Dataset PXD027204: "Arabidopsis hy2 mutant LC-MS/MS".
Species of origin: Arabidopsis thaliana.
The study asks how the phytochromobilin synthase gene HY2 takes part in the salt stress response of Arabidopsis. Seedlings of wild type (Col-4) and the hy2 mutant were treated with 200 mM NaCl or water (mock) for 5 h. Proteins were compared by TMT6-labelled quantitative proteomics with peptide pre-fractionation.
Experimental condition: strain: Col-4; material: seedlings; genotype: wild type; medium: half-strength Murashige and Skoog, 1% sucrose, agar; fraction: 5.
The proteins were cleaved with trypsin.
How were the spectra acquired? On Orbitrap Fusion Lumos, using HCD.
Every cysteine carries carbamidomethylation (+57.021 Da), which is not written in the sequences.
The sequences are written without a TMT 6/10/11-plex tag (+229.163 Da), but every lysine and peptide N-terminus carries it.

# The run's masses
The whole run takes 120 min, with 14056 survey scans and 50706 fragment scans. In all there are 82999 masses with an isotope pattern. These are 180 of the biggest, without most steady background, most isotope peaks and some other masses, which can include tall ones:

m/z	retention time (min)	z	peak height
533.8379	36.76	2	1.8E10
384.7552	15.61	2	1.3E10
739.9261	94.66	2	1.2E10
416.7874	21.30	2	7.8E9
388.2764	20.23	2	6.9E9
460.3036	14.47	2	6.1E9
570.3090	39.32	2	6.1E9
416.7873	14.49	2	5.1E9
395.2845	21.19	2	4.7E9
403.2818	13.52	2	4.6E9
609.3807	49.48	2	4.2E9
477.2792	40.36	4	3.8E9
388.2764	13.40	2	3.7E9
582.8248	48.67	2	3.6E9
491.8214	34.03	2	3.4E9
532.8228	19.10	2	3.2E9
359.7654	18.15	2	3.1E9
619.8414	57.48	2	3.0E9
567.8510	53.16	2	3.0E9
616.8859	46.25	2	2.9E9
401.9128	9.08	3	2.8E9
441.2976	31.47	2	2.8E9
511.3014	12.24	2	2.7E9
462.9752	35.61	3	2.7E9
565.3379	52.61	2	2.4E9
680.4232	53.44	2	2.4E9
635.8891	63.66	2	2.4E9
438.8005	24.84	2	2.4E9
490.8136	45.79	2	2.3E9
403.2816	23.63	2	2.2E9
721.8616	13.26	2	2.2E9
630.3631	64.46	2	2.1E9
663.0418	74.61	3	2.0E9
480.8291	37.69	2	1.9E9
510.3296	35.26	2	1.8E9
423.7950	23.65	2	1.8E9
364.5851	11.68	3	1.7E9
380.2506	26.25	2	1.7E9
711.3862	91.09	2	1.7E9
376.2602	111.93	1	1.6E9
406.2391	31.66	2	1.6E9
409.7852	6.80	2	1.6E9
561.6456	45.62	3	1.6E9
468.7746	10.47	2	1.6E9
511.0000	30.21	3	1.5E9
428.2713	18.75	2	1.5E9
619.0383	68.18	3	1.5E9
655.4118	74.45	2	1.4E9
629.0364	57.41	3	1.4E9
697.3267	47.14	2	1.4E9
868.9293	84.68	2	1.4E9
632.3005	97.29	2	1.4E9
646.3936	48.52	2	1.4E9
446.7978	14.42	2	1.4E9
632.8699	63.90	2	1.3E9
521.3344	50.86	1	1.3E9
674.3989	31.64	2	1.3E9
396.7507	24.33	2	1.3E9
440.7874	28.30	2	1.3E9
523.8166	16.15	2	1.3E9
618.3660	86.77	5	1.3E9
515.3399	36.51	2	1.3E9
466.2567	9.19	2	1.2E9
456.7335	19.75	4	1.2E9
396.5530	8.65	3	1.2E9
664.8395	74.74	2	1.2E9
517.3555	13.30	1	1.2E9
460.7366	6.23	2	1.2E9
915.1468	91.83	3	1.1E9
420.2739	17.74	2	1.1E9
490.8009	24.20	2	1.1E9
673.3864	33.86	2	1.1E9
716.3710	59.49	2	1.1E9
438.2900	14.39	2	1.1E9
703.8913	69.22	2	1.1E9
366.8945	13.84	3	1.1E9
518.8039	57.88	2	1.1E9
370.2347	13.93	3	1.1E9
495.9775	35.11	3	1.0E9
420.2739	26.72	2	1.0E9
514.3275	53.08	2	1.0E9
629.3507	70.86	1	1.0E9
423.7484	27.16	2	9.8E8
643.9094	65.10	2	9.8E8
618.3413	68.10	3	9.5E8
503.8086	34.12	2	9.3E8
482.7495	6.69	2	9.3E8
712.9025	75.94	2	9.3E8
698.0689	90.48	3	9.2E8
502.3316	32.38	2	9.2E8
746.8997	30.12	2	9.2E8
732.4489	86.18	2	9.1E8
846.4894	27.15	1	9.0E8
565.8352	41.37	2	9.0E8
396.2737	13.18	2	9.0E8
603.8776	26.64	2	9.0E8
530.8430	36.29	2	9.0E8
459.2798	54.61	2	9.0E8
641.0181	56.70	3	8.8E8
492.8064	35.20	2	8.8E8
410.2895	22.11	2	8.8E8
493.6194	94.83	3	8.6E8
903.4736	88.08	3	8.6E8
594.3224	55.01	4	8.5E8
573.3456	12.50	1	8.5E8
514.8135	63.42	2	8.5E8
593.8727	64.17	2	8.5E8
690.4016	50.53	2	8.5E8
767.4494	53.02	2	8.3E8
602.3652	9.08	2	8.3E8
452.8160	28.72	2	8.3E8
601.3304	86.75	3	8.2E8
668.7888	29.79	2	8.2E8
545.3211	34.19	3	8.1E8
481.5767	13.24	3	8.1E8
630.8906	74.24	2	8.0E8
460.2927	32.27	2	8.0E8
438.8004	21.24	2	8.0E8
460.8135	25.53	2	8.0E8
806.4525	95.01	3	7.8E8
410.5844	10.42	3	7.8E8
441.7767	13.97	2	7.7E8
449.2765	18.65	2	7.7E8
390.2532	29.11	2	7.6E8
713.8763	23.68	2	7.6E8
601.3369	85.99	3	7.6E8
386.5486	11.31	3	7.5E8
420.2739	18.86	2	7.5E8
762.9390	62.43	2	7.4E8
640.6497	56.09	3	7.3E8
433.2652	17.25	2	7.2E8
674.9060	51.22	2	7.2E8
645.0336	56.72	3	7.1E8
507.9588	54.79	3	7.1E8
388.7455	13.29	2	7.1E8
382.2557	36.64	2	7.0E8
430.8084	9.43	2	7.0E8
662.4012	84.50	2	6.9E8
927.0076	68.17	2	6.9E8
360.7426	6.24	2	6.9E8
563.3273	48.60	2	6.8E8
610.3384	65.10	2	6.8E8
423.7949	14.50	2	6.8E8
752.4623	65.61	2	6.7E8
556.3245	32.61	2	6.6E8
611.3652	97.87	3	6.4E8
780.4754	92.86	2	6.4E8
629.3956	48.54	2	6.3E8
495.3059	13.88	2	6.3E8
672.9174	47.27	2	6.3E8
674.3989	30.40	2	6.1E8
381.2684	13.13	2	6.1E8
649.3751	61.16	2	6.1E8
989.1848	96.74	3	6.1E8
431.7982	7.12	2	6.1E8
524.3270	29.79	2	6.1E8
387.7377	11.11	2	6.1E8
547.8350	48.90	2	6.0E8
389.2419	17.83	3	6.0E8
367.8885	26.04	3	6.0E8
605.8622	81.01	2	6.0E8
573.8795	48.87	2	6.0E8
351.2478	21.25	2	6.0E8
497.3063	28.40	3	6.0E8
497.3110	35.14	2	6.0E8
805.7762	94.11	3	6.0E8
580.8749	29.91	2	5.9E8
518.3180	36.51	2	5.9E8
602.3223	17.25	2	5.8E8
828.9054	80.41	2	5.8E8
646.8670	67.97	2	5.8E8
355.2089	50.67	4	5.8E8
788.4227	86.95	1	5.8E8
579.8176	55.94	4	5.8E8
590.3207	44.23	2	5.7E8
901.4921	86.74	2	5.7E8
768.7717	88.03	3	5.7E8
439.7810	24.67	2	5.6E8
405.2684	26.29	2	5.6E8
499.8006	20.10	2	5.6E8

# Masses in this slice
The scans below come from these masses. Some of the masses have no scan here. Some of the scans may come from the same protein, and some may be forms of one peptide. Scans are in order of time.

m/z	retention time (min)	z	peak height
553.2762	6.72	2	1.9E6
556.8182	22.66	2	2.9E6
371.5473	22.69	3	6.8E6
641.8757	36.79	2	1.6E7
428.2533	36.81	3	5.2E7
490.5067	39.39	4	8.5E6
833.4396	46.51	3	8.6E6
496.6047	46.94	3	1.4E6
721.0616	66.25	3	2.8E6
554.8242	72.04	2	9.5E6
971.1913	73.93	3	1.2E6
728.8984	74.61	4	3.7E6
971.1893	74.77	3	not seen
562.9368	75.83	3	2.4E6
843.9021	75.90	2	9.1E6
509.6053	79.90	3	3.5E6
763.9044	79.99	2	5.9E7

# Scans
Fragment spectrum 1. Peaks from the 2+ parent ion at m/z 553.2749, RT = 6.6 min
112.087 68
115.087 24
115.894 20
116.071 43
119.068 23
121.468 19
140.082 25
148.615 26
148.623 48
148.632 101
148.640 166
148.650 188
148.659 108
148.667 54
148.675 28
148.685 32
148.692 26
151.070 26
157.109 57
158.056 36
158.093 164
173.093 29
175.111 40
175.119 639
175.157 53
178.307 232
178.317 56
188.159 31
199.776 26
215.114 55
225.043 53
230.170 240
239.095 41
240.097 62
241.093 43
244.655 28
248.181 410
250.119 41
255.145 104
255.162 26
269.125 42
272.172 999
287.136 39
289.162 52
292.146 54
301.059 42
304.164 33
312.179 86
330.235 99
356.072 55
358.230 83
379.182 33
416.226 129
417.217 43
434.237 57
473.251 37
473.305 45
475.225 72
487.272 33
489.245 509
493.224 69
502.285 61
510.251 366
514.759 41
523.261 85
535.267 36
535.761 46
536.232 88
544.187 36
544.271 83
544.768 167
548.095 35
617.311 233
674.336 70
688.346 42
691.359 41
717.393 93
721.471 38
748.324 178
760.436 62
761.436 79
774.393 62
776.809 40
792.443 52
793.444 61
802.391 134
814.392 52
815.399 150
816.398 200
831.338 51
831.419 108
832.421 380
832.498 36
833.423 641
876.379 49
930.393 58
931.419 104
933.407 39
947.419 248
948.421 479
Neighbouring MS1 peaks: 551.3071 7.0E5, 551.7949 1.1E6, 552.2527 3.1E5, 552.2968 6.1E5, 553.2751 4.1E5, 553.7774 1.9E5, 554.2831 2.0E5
Fragment annotation:
112.087: imm(R-NH3)
157.109: y1-H2O
158.093: y1-NH3
175.119: y1
230.170: cleaved tag
287.136: y2-NH3
304.164: y2
330.235: a1
358.230: b1
489.245: y4
502.285: b3
544.271: precursor-H2O++
544.768: precursor-NH3++
617.311: b4
674.336: b5
748.324: y7
774.393: a6
802.391: b6
Candidate: QGSDGQER, probability 75%

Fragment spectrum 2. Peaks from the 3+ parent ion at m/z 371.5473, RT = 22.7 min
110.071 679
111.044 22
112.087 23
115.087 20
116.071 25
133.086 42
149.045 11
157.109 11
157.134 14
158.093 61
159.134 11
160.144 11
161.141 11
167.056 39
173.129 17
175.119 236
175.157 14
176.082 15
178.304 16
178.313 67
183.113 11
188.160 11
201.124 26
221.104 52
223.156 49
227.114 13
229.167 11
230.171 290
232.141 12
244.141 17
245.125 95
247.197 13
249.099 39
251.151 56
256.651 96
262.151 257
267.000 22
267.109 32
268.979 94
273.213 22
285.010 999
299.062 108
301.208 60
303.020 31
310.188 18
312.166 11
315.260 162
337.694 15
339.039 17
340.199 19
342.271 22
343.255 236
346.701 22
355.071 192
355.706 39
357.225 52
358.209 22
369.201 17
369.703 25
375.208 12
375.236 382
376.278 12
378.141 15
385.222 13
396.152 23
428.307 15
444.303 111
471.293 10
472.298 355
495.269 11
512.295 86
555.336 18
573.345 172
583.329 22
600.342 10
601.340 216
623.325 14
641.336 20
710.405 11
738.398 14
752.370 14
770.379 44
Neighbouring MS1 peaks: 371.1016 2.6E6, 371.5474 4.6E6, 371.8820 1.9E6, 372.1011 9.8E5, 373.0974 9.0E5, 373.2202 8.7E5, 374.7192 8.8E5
Fragment annotation:
110.071: imm(H)
112.087: imm(R-NH3)
157.109: y1-H2O
158.093: y1-NH3
173.129: internal LS-CO
175.119: y1
183.113: internal LS-H2O
201.124: internal LS
223.156: internal HL-CO
230.171: cleaved tag
244.141: y2-H2O
245.125: y2-NH3
249.099: internal EH-H2O
251.151: internal HL
256.651: y4++
262.151: y2
267.109: internal EH
312.166: y5-H2O++
315.260: a1
343.255: b1
357.225: y3-H2O
358.209: y3-NH3
369.703: b4++
375.236: y3
378.141: internal EEH-H2O
396.152: internal EEH
444.303: a2
472.298: b2
495.269: y4-NH3
512.295: y4
573.345: a3
583.329: b3-H2O
601.340: b3
623.325: y5-H2O
641.336: y5
710.405: a4
738.398: b4
752.370: y6-H2O
770.379: y6
Candidate: IEEHLSR, probability 99%

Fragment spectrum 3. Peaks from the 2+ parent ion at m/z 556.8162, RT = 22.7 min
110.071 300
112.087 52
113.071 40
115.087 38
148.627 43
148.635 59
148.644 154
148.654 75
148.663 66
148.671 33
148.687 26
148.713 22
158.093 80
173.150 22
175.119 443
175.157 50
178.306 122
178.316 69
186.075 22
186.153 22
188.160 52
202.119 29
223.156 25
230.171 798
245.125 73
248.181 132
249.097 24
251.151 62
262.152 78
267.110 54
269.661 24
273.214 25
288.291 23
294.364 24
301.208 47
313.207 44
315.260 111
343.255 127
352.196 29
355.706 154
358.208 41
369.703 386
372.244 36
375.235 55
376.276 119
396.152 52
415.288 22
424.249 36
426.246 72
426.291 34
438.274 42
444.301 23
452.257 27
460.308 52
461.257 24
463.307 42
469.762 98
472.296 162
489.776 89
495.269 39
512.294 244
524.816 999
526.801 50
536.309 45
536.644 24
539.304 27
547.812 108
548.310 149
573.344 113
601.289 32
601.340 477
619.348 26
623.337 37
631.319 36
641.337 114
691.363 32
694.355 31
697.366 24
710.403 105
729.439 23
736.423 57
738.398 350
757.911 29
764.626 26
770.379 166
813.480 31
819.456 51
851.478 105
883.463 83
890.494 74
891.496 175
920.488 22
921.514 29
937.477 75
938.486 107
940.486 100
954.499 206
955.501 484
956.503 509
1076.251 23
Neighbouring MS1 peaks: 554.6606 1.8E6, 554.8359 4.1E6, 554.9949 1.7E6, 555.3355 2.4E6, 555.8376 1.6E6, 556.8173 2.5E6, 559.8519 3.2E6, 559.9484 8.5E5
Same neutral mass as scan 2, at another charge and at about the same time. Recurring here: scan 2's b4, b4++, y1, y2, y3, y4, y5 and y6.
Fragment annotation:
110.071: imm(H)
112.087: imm(R-NH3)
158.093: y1-NH3
175.119: y1
230.171: cleaved tag
245.125: y2-NH3
262.152: y2
315.260: a1
343.255: b1
358.208: y3-NH3
369.703: b4++
375.235: y3
396.152: internal EEH
426.246: b5++
444.301: a2
469.762: b6++
472.296: b2
495.269: y4-NH3
512.294: y4
547.812: precursor-H2O++
573.344: a3
601.340: b3
641.337: y5
710.403: a4
738.398: b4
770.379: y6
851.478: b5
Candidate: IEEHLSR, probability 99%

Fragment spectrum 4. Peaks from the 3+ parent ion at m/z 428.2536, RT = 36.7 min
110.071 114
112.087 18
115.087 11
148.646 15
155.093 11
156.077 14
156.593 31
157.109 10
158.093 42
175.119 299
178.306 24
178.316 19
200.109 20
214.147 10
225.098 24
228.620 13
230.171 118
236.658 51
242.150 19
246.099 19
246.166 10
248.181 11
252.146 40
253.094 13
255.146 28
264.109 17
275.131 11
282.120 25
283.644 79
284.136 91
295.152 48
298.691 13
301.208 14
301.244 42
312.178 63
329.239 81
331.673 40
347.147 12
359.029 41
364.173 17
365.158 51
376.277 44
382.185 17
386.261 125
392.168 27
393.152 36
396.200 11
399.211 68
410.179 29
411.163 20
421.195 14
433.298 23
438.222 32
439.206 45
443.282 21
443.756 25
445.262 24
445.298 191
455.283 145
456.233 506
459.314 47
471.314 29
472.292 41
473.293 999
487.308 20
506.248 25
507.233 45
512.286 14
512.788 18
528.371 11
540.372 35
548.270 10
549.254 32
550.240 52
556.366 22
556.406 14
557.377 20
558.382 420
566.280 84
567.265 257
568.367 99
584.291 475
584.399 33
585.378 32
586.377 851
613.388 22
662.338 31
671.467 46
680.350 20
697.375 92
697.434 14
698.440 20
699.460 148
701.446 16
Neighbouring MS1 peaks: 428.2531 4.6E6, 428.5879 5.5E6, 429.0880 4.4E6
Fragment annotation:
110.071: imm(H)
112.087: imm(R-NH3)
156.593: y2++
157.109: y1-H2O
158.093: y1-NH3
175.119: y1
200.109: y3++
225.098: internal SH
228.620: y4++
230.171: cleaved tag
242.150: internal LQ
264.109: internal GSH-H2O
282.120: internal GSH
283.644: y5-H2O++
284.136: y5-NH3++
295.152: y2-NH3
301.244: a1
312.178: y2
329.239: b1
382.185: y3-NH3
386.261: b2
399.211: y3
410.179: internal QGSH
438.222: y4-H2O
439.206: y4-NH3
445.298: a3
455.283: b3-H2O
456.233: y4
473.293: b3
558.382: a4
566.280: y5-H2O
567.265: y5-NH3
568.367: b4-H2O
584.291: y5
586.377: b4
671.467: a5
680.350: y6-NH3
697.375: y6
699.460: b5
Candidate: VGSLLQGSHR, probability 99%

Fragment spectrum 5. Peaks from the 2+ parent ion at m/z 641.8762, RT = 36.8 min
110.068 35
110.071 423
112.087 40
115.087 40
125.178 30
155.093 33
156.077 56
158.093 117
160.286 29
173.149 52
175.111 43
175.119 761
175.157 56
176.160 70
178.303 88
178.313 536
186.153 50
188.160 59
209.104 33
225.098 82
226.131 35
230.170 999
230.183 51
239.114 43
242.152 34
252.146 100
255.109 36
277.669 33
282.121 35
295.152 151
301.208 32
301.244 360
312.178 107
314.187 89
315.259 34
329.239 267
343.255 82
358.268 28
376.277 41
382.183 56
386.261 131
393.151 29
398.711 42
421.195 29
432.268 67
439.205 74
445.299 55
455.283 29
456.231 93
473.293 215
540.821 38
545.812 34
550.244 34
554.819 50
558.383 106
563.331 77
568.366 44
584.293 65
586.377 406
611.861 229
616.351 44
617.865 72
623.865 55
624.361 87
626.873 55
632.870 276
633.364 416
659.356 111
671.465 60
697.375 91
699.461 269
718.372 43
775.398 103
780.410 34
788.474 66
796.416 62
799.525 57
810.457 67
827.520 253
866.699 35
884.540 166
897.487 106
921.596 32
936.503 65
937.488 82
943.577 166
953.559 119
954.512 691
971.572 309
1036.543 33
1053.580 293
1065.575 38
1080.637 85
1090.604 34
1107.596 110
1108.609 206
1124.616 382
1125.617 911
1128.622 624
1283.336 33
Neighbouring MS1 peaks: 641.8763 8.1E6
The same neutral mass as scan 4, in a different charge state and at about the same time. Recurring here: that scan's b3, b4, b5, y1, y2, y4, y5 and y6.
Fragment annotation:
110.071: imm(H)
112.087: imm(R-NH3)
158.093: y1-NH3
175.119: y1
225.098: internal SH
230.170: cleaved tag
242.152: internal LQ
282.121: internal GSH
295.152: y2-NH3
301.244: a1
312.178: y2
329.239: b1
358.268: a2
382.183: y3-NH3
386.261: b2
439.205: y4-NH3
445.299: a3
455.283: b3-H2O
456.231: y4
473.293: b3
545.812: b9-H2O++
554.819: b9++
558.383: a4
568.366: b4-H2O
584.293: y5
586.377: b4
632.870: precursor-H2O++
633.364: precursor-NH3++
671.465: a5
697.375: y6
699.461: b5
799.525: a6
810.457: y7
827.520: b6
884.540: b7
897.487: y8
936.503: y9-H2O
937.488: y9-NH3
943.577: a8
953.559: b8-H2O
954.512: y9
971.572: b8
Candidate: VGSLLQGSHR, probability 99%

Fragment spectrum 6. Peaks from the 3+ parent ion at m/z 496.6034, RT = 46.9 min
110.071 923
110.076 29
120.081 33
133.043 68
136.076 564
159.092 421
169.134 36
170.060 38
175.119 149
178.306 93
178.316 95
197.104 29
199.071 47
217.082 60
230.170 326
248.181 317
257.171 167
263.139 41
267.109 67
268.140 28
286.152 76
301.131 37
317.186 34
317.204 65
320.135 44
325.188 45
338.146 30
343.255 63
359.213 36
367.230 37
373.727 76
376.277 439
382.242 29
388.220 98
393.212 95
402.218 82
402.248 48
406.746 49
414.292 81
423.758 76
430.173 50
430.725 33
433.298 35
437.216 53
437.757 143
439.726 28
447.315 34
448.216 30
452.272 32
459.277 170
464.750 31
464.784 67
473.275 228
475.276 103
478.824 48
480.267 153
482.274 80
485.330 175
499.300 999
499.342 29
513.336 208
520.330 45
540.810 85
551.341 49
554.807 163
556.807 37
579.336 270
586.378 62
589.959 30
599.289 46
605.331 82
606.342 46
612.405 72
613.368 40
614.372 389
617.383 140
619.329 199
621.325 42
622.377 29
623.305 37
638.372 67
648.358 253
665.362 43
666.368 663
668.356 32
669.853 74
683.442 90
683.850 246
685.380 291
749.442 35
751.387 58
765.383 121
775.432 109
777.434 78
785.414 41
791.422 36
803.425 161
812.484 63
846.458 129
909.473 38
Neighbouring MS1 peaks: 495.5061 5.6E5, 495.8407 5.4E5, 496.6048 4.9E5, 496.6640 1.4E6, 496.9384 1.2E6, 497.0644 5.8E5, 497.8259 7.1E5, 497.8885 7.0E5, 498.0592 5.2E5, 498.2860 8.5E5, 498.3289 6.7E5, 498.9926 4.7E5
Fragment annotation:
110.071: imm(H)
136.076: imm(Y)
159.092: imm(W)
175.119: y1
230.170: cleaved tag
263.139: internal YV
286.152: y2-NH3
317.204: b1
325.188: internal PVQ
393.212: b5-H2O++
402.218: b5++
402.248: y3
452.272: a2
480.267: b2
482.274: y4-NH3
499.300: y4
551.341: a3
579.336: b3
638.372: a4
648.358: b4-H2O
666.368: b4
668.356: y5-NH3
685.380: y5
775.432: a5
785.414: b5-H2O
803.425: b5
909.473: y7
Candidate: SYVSHWPVQR, probability 99%

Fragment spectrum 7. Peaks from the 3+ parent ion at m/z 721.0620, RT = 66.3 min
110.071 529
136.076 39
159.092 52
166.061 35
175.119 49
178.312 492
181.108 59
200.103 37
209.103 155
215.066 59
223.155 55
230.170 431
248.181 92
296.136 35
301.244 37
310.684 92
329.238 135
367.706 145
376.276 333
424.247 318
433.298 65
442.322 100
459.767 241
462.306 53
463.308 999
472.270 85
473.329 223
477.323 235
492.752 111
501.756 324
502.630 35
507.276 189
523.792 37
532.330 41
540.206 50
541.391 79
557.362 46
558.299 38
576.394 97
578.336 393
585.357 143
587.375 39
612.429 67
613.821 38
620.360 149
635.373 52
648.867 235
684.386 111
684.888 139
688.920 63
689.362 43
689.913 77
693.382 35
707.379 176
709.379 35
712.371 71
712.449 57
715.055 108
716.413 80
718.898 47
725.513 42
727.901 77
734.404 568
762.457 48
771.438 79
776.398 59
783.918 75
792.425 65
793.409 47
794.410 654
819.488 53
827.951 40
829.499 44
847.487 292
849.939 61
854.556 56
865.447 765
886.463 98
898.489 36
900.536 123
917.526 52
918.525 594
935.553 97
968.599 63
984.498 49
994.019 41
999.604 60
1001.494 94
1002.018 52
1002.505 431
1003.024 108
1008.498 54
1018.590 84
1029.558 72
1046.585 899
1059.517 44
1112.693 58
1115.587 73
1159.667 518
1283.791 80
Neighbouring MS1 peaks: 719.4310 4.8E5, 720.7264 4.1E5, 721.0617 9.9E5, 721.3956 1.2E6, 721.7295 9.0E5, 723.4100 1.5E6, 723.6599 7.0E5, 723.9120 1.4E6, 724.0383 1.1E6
Fragment annotation:
110.071: imm(H)
136.076: imm(Y)
181.108: internal HA-CO
200.103: internal AQ
209.103: internal HA
223.155: y2-H2O++
230.170: cleaved tag
296.136: internal HAS
376.276: y1
463.308: y2
492.752: y7-H2O++
501.756: y7++
507.276: b2
558.299: y8++
578.336: y3
613.821: y9-NH3++
620.360: b3
648.867: b9++
684.386: b10++
684.888: b10++ isotope
689.362: y4-H2O
707.379: y4
715.055: precursor-H2O+++
718.898: b11-H2O++
727.901: b11++
734.404: b4
776.398: y5-H2O
792.425: b12++
794.410: y5
819.488: a5
827.951: y13++
847.487: b5
849.939: b13++
865.447: y6
918.525: b6
984.498: y7-H2O
1002.505: y7
1018.590: a7
1029.558: b7-NH3
1046.585: b7
1115.587: y8
1159.667: b8
Candidate: NYINLAQIHASEN[+0.9840]SK, probability 99%

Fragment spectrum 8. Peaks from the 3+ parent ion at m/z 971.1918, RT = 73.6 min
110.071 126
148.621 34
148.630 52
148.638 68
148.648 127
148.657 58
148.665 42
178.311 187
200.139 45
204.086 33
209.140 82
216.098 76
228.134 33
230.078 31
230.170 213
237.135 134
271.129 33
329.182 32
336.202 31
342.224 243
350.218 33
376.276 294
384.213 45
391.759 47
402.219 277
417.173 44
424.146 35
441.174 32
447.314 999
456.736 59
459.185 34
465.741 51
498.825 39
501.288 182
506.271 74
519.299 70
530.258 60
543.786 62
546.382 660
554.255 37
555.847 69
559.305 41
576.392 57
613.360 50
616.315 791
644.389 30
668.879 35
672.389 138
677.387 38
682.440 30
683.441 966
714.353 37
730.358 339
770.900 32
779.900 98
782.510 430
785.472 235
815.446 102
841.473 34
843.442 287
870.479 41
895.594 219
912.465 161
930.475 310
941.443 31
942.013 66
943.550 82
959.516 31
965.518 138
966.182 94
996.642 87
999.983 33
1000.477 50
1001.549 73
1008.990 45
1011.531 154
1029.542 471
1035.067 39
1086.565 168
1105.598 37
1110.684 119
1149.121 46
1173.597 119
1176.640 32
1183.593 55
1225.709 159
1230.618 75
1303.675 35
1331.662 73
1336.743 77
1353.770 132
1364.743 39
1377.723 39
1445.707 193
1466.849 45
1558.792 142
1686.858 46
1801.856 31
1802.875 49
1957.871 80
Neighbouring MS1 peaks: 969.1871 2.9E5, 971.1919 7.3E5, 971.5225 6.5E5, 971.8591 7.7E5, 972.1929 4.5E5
Fragment annotation:
110.071: imm(H)
200.139: internal NI-CO
209.140: internal VH-CO
216.098: internal TN
228.134: internal NI
230.078: internal N[+0.9840]N
230.170: cleaved tag
237.135: internal VH
329.182: internal TNI
336.202: internal VHV
342.224: y4++
350.218: internal LVH
376.276: y1
384.213: b2-H2O
391.759: y5++
402.219: b2
447.314: y2
459.185: internal QDNT
498.825: y7++
501.288: b3
546.382: y3
555.847: y8++
613.360: y9++
616.315: b4
668.879: y10-NH3++
677.387: y10++
683.441: y4
730.358: b5
782.510: y5
815.446: a6
841.473: y13++
843.442: b6
895.594: y6
912.465: b7-H2O
930.475: b7
942.013: y16++
965.518: precursor-NH3+++
996.642: y7
1001.549: a8
1011.531: b8-H2O
1029.542: b8
1035.067: y18++
1086.565: b9
1110.684: y8
1173.597: b10
1183.593: b21++
1225.709: y9
1230.618: b11
1303.675: a12
1331.662: b12
1336.743: y10-NH3
1353.770: y10
1445.707: b13
1466.849: y11
1558.792: b14
1686.858: b15
Candidate: GDVN[+0.9840]NISVGSGTNIQDNTLVHVAK, probability 98%

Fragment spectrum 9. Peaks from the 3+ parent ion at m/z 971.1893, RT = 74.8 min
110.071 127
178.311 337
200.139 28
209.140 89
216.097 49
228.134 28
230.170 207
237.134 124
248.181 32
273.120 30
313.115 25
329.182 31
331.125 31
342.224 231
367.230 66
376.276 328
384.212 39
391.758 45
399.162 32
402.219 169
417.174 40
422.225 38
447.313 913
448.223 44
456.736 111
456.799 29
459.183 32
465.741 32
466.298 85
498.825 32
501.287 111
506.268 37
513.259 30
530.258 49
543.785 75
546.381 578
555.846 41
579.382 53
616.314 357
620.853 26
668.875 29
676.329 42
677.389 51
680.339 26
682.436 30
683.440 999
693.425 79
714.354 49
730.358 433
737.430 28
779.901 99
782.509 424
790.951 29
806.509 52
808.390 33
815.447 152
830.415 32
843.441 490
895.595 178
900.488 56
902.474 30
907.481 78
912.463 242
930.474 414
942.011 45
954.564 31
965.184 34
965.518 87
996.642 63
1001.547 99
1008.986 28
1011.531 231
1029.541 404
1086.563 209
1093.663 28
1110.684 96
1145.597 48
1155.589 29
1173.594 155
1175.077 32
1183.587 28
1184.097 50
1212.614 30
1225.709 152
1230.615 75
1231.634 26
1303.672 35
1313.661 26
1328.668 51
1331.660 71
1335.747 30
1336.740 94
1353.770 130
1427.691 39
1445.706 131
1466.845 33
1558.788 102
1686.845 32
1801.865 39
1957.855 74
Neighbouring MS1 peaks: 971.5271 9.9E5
Same precursor as scan 8. Shared peaks include scan 8's y7++, y8, y8++, y9, y10, y10++, y11 and y16++.
Fragment annotation:
110.071: imm(H)
200.139: internal NI-CO
209.140: internal VH-CO
216.097: internal TN
228.134: internal NI
230.170: cleaved tag
237.134: internal VH
273.120: internal GTN
313.115: internal DNT-H2O
329.182: internal TNI
331.125: internal DNT
342.224: y4++
376.276: y1
384.212: b2-H2O
391.758: y5++
402.219: b2
447.313: y2
459.183: internal QDNT
498.825: y7++
501.287: b3
546.381: y3
555.846: y8++
616.314: b4
668.875: y10-NH3++
677.389: y10++
683.440: y4
730.358: b5
782.509: y5
790.951: y12++
815.447: a6
843.441: b6
895.595: y6
902.474: a7
912.463: b7-H2O
930.474: b7
942.011: y16++
965.184: precursor-H2O+++
965.518: precursor-NH3+++
996.642: y7
1001.547: a8
1011.531: b8-H2O
1029.541: b8
1086.563: b9
1093.663: y8-NH3
1110.684: y8
1145.597: a10
1155.589: b10-H2O
1173.594: b10
1175.077: b21-NH3++
1183.587: b21++
1184.097: b21++ isotope
1212.614: b11-H2O
1225.709: y9
1230.615: b11
1303.672: a12
1313.661: b12-H2O
1331.660: b12
1335.747: y10-H2O
1336.740: y10-NH3
1353.770: y10
1427.691: b13-H2O
1445.706: b13
1466.845: y11
1558.788: b14
1686.845: b15
1801.865: b16
Candidate: GDVN[+0.9840]NISVGSGTNIQDNTLVHVAK, probability 98%

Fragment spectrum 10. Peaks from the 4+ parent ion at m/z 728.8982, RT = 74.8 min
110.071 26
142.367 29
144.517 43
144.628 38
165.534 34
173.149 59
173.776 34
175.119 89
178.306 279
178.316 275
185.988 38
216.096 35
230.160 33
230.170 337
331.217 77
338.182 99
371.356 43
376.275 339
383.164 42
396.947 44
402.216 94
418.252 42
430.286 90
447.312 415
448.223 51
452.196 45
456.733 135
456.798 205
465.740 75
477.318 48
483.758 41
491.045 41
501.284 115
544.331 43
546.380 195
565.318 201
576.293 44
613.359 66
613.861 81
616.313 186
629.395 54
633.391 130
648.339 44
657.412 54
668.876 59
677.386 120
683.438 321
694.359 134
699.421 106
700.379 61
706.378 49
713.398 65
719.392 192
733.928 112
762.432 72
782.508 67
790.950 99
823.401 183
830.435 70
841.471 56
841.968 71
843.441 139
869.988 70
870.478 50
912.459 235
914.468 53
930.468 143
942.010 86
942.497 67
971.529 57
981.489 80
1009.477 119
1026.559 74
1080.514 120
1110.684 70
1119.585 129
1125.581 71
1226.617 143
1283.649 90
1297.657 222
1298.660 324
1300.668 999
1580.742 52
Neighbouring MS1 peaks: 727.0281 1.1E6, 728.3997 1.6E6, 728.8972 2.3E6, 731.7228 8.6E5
Fragment annotation:
110.071: imm(H)
230.170: cleaved tag
376.275: y1
402.216: b2
430.286: y2-NH3
447.312: y2
501.284: b3
546.380: y3
613.359: y9++
613.861: y9++ isotope
616.313: b4
668.876: y10-NH3++
677.386: y10++
683.438: y4
733.928: y11++
782.508: y5
790.950: y12++
841.471: y13++
841.968: y13++ isotope
843.441: b6
869.988: y14++
912.459: b7-H2O
930.468: b7
942.010: y16++
1110.684: y8
Candidate: GDVN[+0.9840]NISVGSGTNIQDNTLVHVAK picked at isotope +1, probability 90%

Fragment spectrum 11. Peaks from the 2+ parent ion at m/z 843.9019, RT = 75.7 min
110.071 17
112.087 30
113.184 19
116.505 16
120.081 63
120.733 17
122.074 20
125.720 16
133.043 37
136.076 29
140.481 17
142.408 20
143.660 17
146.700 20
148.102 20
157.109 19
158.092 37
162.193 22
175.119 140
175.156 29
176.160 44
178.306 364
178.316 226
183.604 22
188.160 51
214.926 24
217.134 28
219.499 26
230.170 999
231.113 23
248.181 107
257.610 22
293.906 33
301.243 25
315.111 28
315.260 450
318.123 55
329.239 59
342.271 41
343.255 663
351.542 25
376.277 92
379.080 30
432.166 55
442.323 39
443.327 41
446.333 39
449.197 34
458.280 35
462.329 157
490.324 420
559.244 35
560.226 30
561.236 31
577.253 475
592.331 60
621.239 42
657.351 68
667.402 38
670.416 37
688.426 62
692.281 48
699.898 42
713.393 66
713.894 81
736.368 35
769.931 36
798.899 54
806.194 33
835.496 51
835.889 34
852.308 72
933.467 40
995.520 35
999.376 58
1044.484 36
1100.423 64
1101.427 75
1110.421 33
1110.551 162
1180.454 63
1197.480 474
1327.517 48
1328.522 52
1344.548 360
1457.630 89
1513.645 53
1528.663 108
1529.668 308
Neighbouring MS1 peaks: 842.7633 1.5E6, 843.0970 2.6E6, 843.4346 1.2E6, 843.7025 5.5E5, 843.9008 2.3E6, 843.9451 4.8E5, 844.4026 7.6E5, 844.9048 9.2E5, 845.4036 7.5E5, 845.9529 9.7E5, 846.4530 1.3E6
Fragment annotation:
112.087: imm(R-NH3)
120.081: imm(F)
133.043: imm(C(cam))
157.109: y1-H2O
158.092: y1-NH3
175.119: y1
230.170: cleaved tag
315.260: a1
318.123: y2-NH3
343.255: b1
432.166: y3-NH3
449.197: y3
462.329: a2
490.324: b2
559.244: y4-H2O
560.226: y4-NH3
577.253: y4
621.239: internal PTFCD
670.416: b4-H2O
688.426: b4
692.281: y5
835.496: b5
852.308: y6
995.520: b6
999.376: y7
1100.423: y8
1101.427: y8 isotope
1110.551: b7
1180.454: y9-NH3
1197.480: y9
1327.517: y10-NH3
1328.522: y10-NH3 isotope
1344.548: y10
Candidate: IFPTFCDQNCR, probability 99%

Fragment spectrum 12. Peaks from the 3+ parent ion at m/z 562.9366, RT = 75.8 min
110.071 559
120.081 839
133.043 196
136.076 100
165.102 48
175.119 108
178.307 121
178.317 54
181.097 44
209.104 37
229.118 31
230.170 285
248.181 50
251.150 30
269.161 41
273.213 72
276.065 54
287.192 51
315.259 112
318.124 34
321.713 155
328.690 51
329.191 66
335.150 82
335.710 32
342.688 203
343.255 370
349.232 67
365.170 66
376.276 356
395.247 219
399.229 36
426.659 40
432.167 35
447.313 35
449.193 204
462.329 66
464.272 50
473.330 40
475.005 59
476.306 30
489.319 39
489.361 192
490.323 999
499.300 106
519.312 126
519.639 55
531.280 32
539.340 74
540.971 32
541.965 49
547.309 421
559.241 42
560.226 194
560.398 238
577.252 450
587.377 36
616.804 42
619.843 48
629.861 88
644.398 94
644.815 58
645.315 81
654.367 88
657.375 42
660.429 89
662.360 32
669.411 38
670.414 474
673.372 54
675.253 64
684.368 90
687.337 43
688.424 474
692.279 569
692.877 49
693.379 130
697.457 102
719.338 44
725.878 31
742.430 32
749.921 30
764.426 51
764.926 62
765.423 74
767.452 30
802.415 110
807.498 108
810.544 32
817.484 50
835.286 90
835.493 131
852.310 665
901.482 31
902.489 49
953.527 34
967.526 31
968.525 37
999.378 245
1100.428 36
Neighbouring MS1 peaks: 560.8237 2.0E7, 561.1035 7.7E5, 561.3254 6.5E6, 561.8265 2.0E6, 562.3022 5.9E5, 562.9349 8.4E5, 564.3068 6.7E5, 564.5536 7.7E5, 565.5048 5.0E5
The same neutral mass as scan 11, in a different charge state and at about the same time. The peaks in common include scan 11's b5, y1, y3, y4, y5, y6, y7 and y8.
Fragment annotation:
120.081: imm(F)
133.043: imm(C(cam))
175.119: y1
230.170: cleaved tag
276.065: internal CD
315.259: a1
318.124: y2-NH3
335.150: y2
343.255: b1
426.659: y6++
432.167: y3-NH3
449.193: y3
462.329: a2
490.323: b2
559.241: y4-H2O
560.226: y4-NH3
577.252: y4
587.377: b3
660.429: a4
670.414: b4-H2O
675.253: y5-NH3
688.424: b4
692.279: y5
807.498: a5
817.484: b5-H2O
835.286: y6-NH3
835.493: b5
852.310: y6
999.378: y7
1100.428: y8
Candidate: IFPTFCDQNCR, probability 99%

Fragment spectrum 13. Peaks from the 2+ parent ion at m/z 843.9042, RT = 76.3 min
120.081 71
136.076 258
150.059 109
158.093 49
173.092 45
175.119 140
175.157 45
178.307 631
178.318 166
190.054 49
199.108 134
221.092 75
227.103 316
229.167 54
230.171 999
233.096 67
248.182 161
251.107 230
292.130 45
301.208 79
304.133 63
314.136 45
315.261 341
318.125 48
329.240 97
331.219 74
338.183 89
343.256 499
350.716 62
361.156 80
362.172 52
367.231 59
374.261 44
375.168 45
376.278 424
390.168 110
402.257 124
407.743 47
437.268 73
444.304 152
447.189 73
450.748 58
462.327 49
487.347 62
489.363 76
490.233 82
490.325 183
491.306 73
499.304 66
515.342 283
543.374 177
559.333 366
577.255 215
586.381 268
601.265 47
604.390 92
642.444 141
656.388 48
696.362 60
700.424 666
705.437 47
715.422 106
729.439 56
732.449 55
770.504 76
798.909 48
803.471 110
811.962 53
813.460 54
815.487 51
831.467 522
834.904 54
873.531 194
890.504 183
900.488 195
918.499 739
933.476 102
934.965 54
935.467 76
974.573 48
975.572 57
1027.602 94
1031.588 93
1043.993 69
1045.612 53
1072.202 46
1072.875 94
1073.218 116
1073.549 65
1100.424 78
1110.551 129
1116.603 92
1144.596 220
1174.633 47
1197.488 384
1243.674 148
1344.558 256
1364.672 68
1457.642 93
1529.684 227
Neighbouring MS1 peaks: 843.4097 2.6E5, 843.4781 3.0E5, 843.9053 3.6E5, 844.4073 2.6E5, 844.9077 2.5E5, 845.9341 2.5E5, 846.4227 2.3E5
The same precursor as scan 11. The peaks in common include scan 11's b1, b2, b7, y1, y4, y8, y9 and y10.
Fragment annotation:
120.081: imm(F)
158.093: y1-NH3
175.119: y1
230.171: cleaved tag
315.261: a1
318.125: y2-NH3
343.256: b1
462.327: a2
490.325: b2
577.255: y4
834.904: precursor-H2O++
1100.424: y8
1110.551: b7
1197.488: y9
1344.558: y10
Candidate: IFPTFCDQNCR, probability 95%

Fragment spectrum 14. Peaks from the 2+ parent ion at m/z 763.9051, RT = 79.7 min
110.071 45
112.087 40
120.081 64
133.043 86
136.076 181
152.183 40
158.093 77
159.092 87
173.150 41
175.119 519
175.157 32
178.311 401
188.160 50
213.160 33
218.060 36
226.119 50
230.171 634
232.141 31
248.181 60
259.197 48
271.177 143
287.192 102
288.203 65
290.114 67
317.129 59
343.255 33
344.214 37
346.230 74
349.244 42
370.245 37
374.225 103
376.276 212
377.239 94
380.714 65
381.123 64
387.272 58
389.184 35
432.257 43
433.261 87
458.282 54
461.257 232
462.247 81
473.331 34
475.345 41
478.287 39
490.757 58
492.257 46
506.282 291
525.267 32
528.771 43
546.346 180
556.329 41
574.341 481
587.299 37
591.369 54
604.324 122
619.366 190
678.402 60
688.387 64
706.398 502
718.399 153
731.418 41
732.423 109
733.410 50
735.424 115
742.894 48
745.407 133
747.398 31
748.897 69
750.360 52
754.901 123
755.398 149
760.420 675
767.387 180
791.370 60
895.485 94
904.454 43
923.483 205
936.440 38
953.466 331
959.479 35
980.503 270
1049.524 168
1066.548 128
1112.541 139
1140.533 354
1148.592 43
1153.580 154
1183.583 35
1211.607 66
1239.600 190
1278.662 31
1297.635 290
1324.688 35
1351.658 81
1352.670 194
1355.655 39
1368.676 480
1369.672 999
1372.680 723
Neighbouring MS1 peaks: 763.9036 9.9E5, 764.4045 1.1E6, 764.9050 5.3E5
Fragment annotation:
112.087: imm(R-NH3)
133.043: imm(C(cam))
136.076: imm(Y)
158.093: y1-NH3
159.092: imm(W)
175.119: y1
213.160: internal VL
218.060: internal GC
230.171: cleaved tag
259.197: a1
271.177: y2-NH3
287.192: b1
288.203: y2
317.129: internal GCV
346.230: a2
370.245: y3-NH3
374.225: b2
381.123: internal YGC
387.272: y3
433.261: a3
461.257: b3
525.267: y8-NH3++
546.346: a4
556.329: b4-H2O
574.341: b4
587.299: y5-NH3
604.324: y5
732.423: a5
750.360: y6-NH3
754.901: precursor-H2O++
755.398: precursor-NH3++
760.420: b5
767.387: y6
895.485: a6
923.483: b6
936.440: y7-NH3
953.466: y7
980.503: b7
1049.524: y8-NH3
1066.548: y8
1112.541: a8
1140.533: b8
1153.580: y9
1211.607: a9
1239.600: b9
Candidate: GSSIWYGCVLR, probability 99%

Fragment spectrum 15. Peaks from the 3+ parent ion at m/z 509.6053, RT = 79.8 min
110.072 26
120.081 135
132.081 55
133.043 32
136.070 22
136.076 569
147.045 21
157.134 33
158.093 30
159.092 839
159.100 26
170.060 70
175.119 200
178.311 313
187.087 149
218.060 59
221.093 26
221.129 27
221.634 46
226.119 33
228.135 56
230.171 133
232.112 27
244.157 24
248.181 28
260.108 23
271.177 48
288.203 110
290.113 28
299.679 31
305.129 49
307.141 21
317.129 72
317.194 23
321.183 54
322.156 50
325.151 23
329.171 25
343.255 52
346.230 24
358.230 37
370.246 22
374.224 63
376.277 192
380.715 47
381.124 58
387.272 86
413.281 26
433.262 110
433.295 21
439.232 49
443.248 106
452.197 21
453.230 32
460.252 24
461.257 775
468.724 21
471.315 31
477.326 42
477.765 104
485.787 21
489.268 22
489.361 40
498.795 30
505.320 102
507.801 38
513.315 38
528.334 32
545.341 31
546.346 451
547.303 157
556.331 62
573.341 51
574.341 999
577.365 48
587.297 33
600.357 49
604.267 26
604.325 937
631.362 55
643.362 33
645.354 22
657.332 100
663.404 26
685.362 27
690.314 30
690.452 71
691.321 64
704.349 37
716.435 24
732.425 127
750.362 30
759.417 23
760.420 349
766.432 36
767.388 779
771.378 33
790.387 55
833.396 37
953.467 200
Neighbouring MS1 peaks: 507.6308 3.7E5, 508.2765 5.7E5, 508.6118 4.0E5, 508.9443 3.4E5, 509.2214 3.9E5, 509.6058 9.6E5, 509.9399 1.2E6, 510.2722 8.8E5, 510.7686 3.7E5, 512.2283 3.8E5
The same neutral mass as scan 14, at another charge and at about the same time. The peaks in common include scan 14's b4, b5, y1, y2, y3, y5, y6 and y7.
Fragment annotation:
133.043: imm(C(cam))
136.076: imm(Y)
158.093: y1-NH3
159.092: imm(W)
175.119: y1
218.060: internal GC
221.093: internal YG
230.171: cleaved tag
232.112: internal CV-CO
260.108: internal CV
271.177: y2-NH3
288.203: y2
317.129: internal GCV
346.230: a2
370.246: y3-NH3
374.224: b2
381.124: internal YGC
387.272: y3
433.262: a3
443.248: b3-H2O
461.257: b3
468.724: y7-NH3++
546.346: a4
547.303: y4
556.331: b4-H2O
574.341: b4
587.297: y5-NH3
604.325: y5
732.425: a5
750.362: y6-NH3
760.420: b5
767.388: y6
953.467: y7
Candidate: GSSIWYGCVLR, probability 99%

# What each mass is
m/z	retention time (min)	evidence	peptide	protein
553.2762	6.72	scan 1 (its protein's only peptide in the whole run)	QGSDGQER (uncertain)	CDKF-1, if the peptide is right (rests on one peptide)
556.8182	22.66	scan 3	IEEHLSR	GAMMACA2
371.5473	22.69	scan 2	IEEHLSR	GAMMACA2
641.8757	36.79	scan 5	VGSLLQGSHR	GAMMACA2
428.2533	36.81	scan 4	VGSLLQGSHR	GAMMACA2
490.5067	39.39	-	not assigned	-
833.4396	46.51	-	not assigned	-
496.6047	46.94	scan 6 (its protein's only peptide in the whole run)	SYVSHWPVQR	RER5 (rests on one peptide)
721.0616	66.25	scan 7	NYINLAQIHASEN[+0.9840]SK	GAMMACA2
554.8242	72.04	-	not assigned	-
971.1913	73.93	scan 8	GDVN[+0.9840]NISVGSGTNIQDNTLVHVAK	GAMMACA2
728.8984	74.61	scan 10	GDVN[+0.9840]NISVGSGTNIQDNTLVHVAK picked at isotope +1	GAMMACA2
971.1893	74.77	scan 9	GDVN[+0.9840]NISVGSGTNIQDNTLVHVAK	GAMMACA2
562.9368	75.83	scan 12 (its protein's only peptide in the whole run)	IFPTFCDQNCR	ATTI7 (rests on one peptide)
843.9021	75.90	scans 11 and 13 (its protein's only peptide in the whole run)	IFPTFCDQNCR	ATTI7 (rests on one peptide)
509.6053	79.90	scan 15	GSSIWYGCVLR	GAMMACA2 (or a close relative)
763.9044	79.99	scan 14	GSSIWYGCVLR	GAMMACA2 (or a close relative)

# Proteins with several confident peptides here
- Scans 2, 3, 4, 5, 7, 8, 9, 10, 14 and 15: 5 peptides of Gamma carbonic anhydrase 2, mitochondrial (GAMMACA2, Q9C6B3). These scans cover residues 25-41, 76-110 and 206-220 of its 278 residues. 1 of the peptides could also come from a close relative.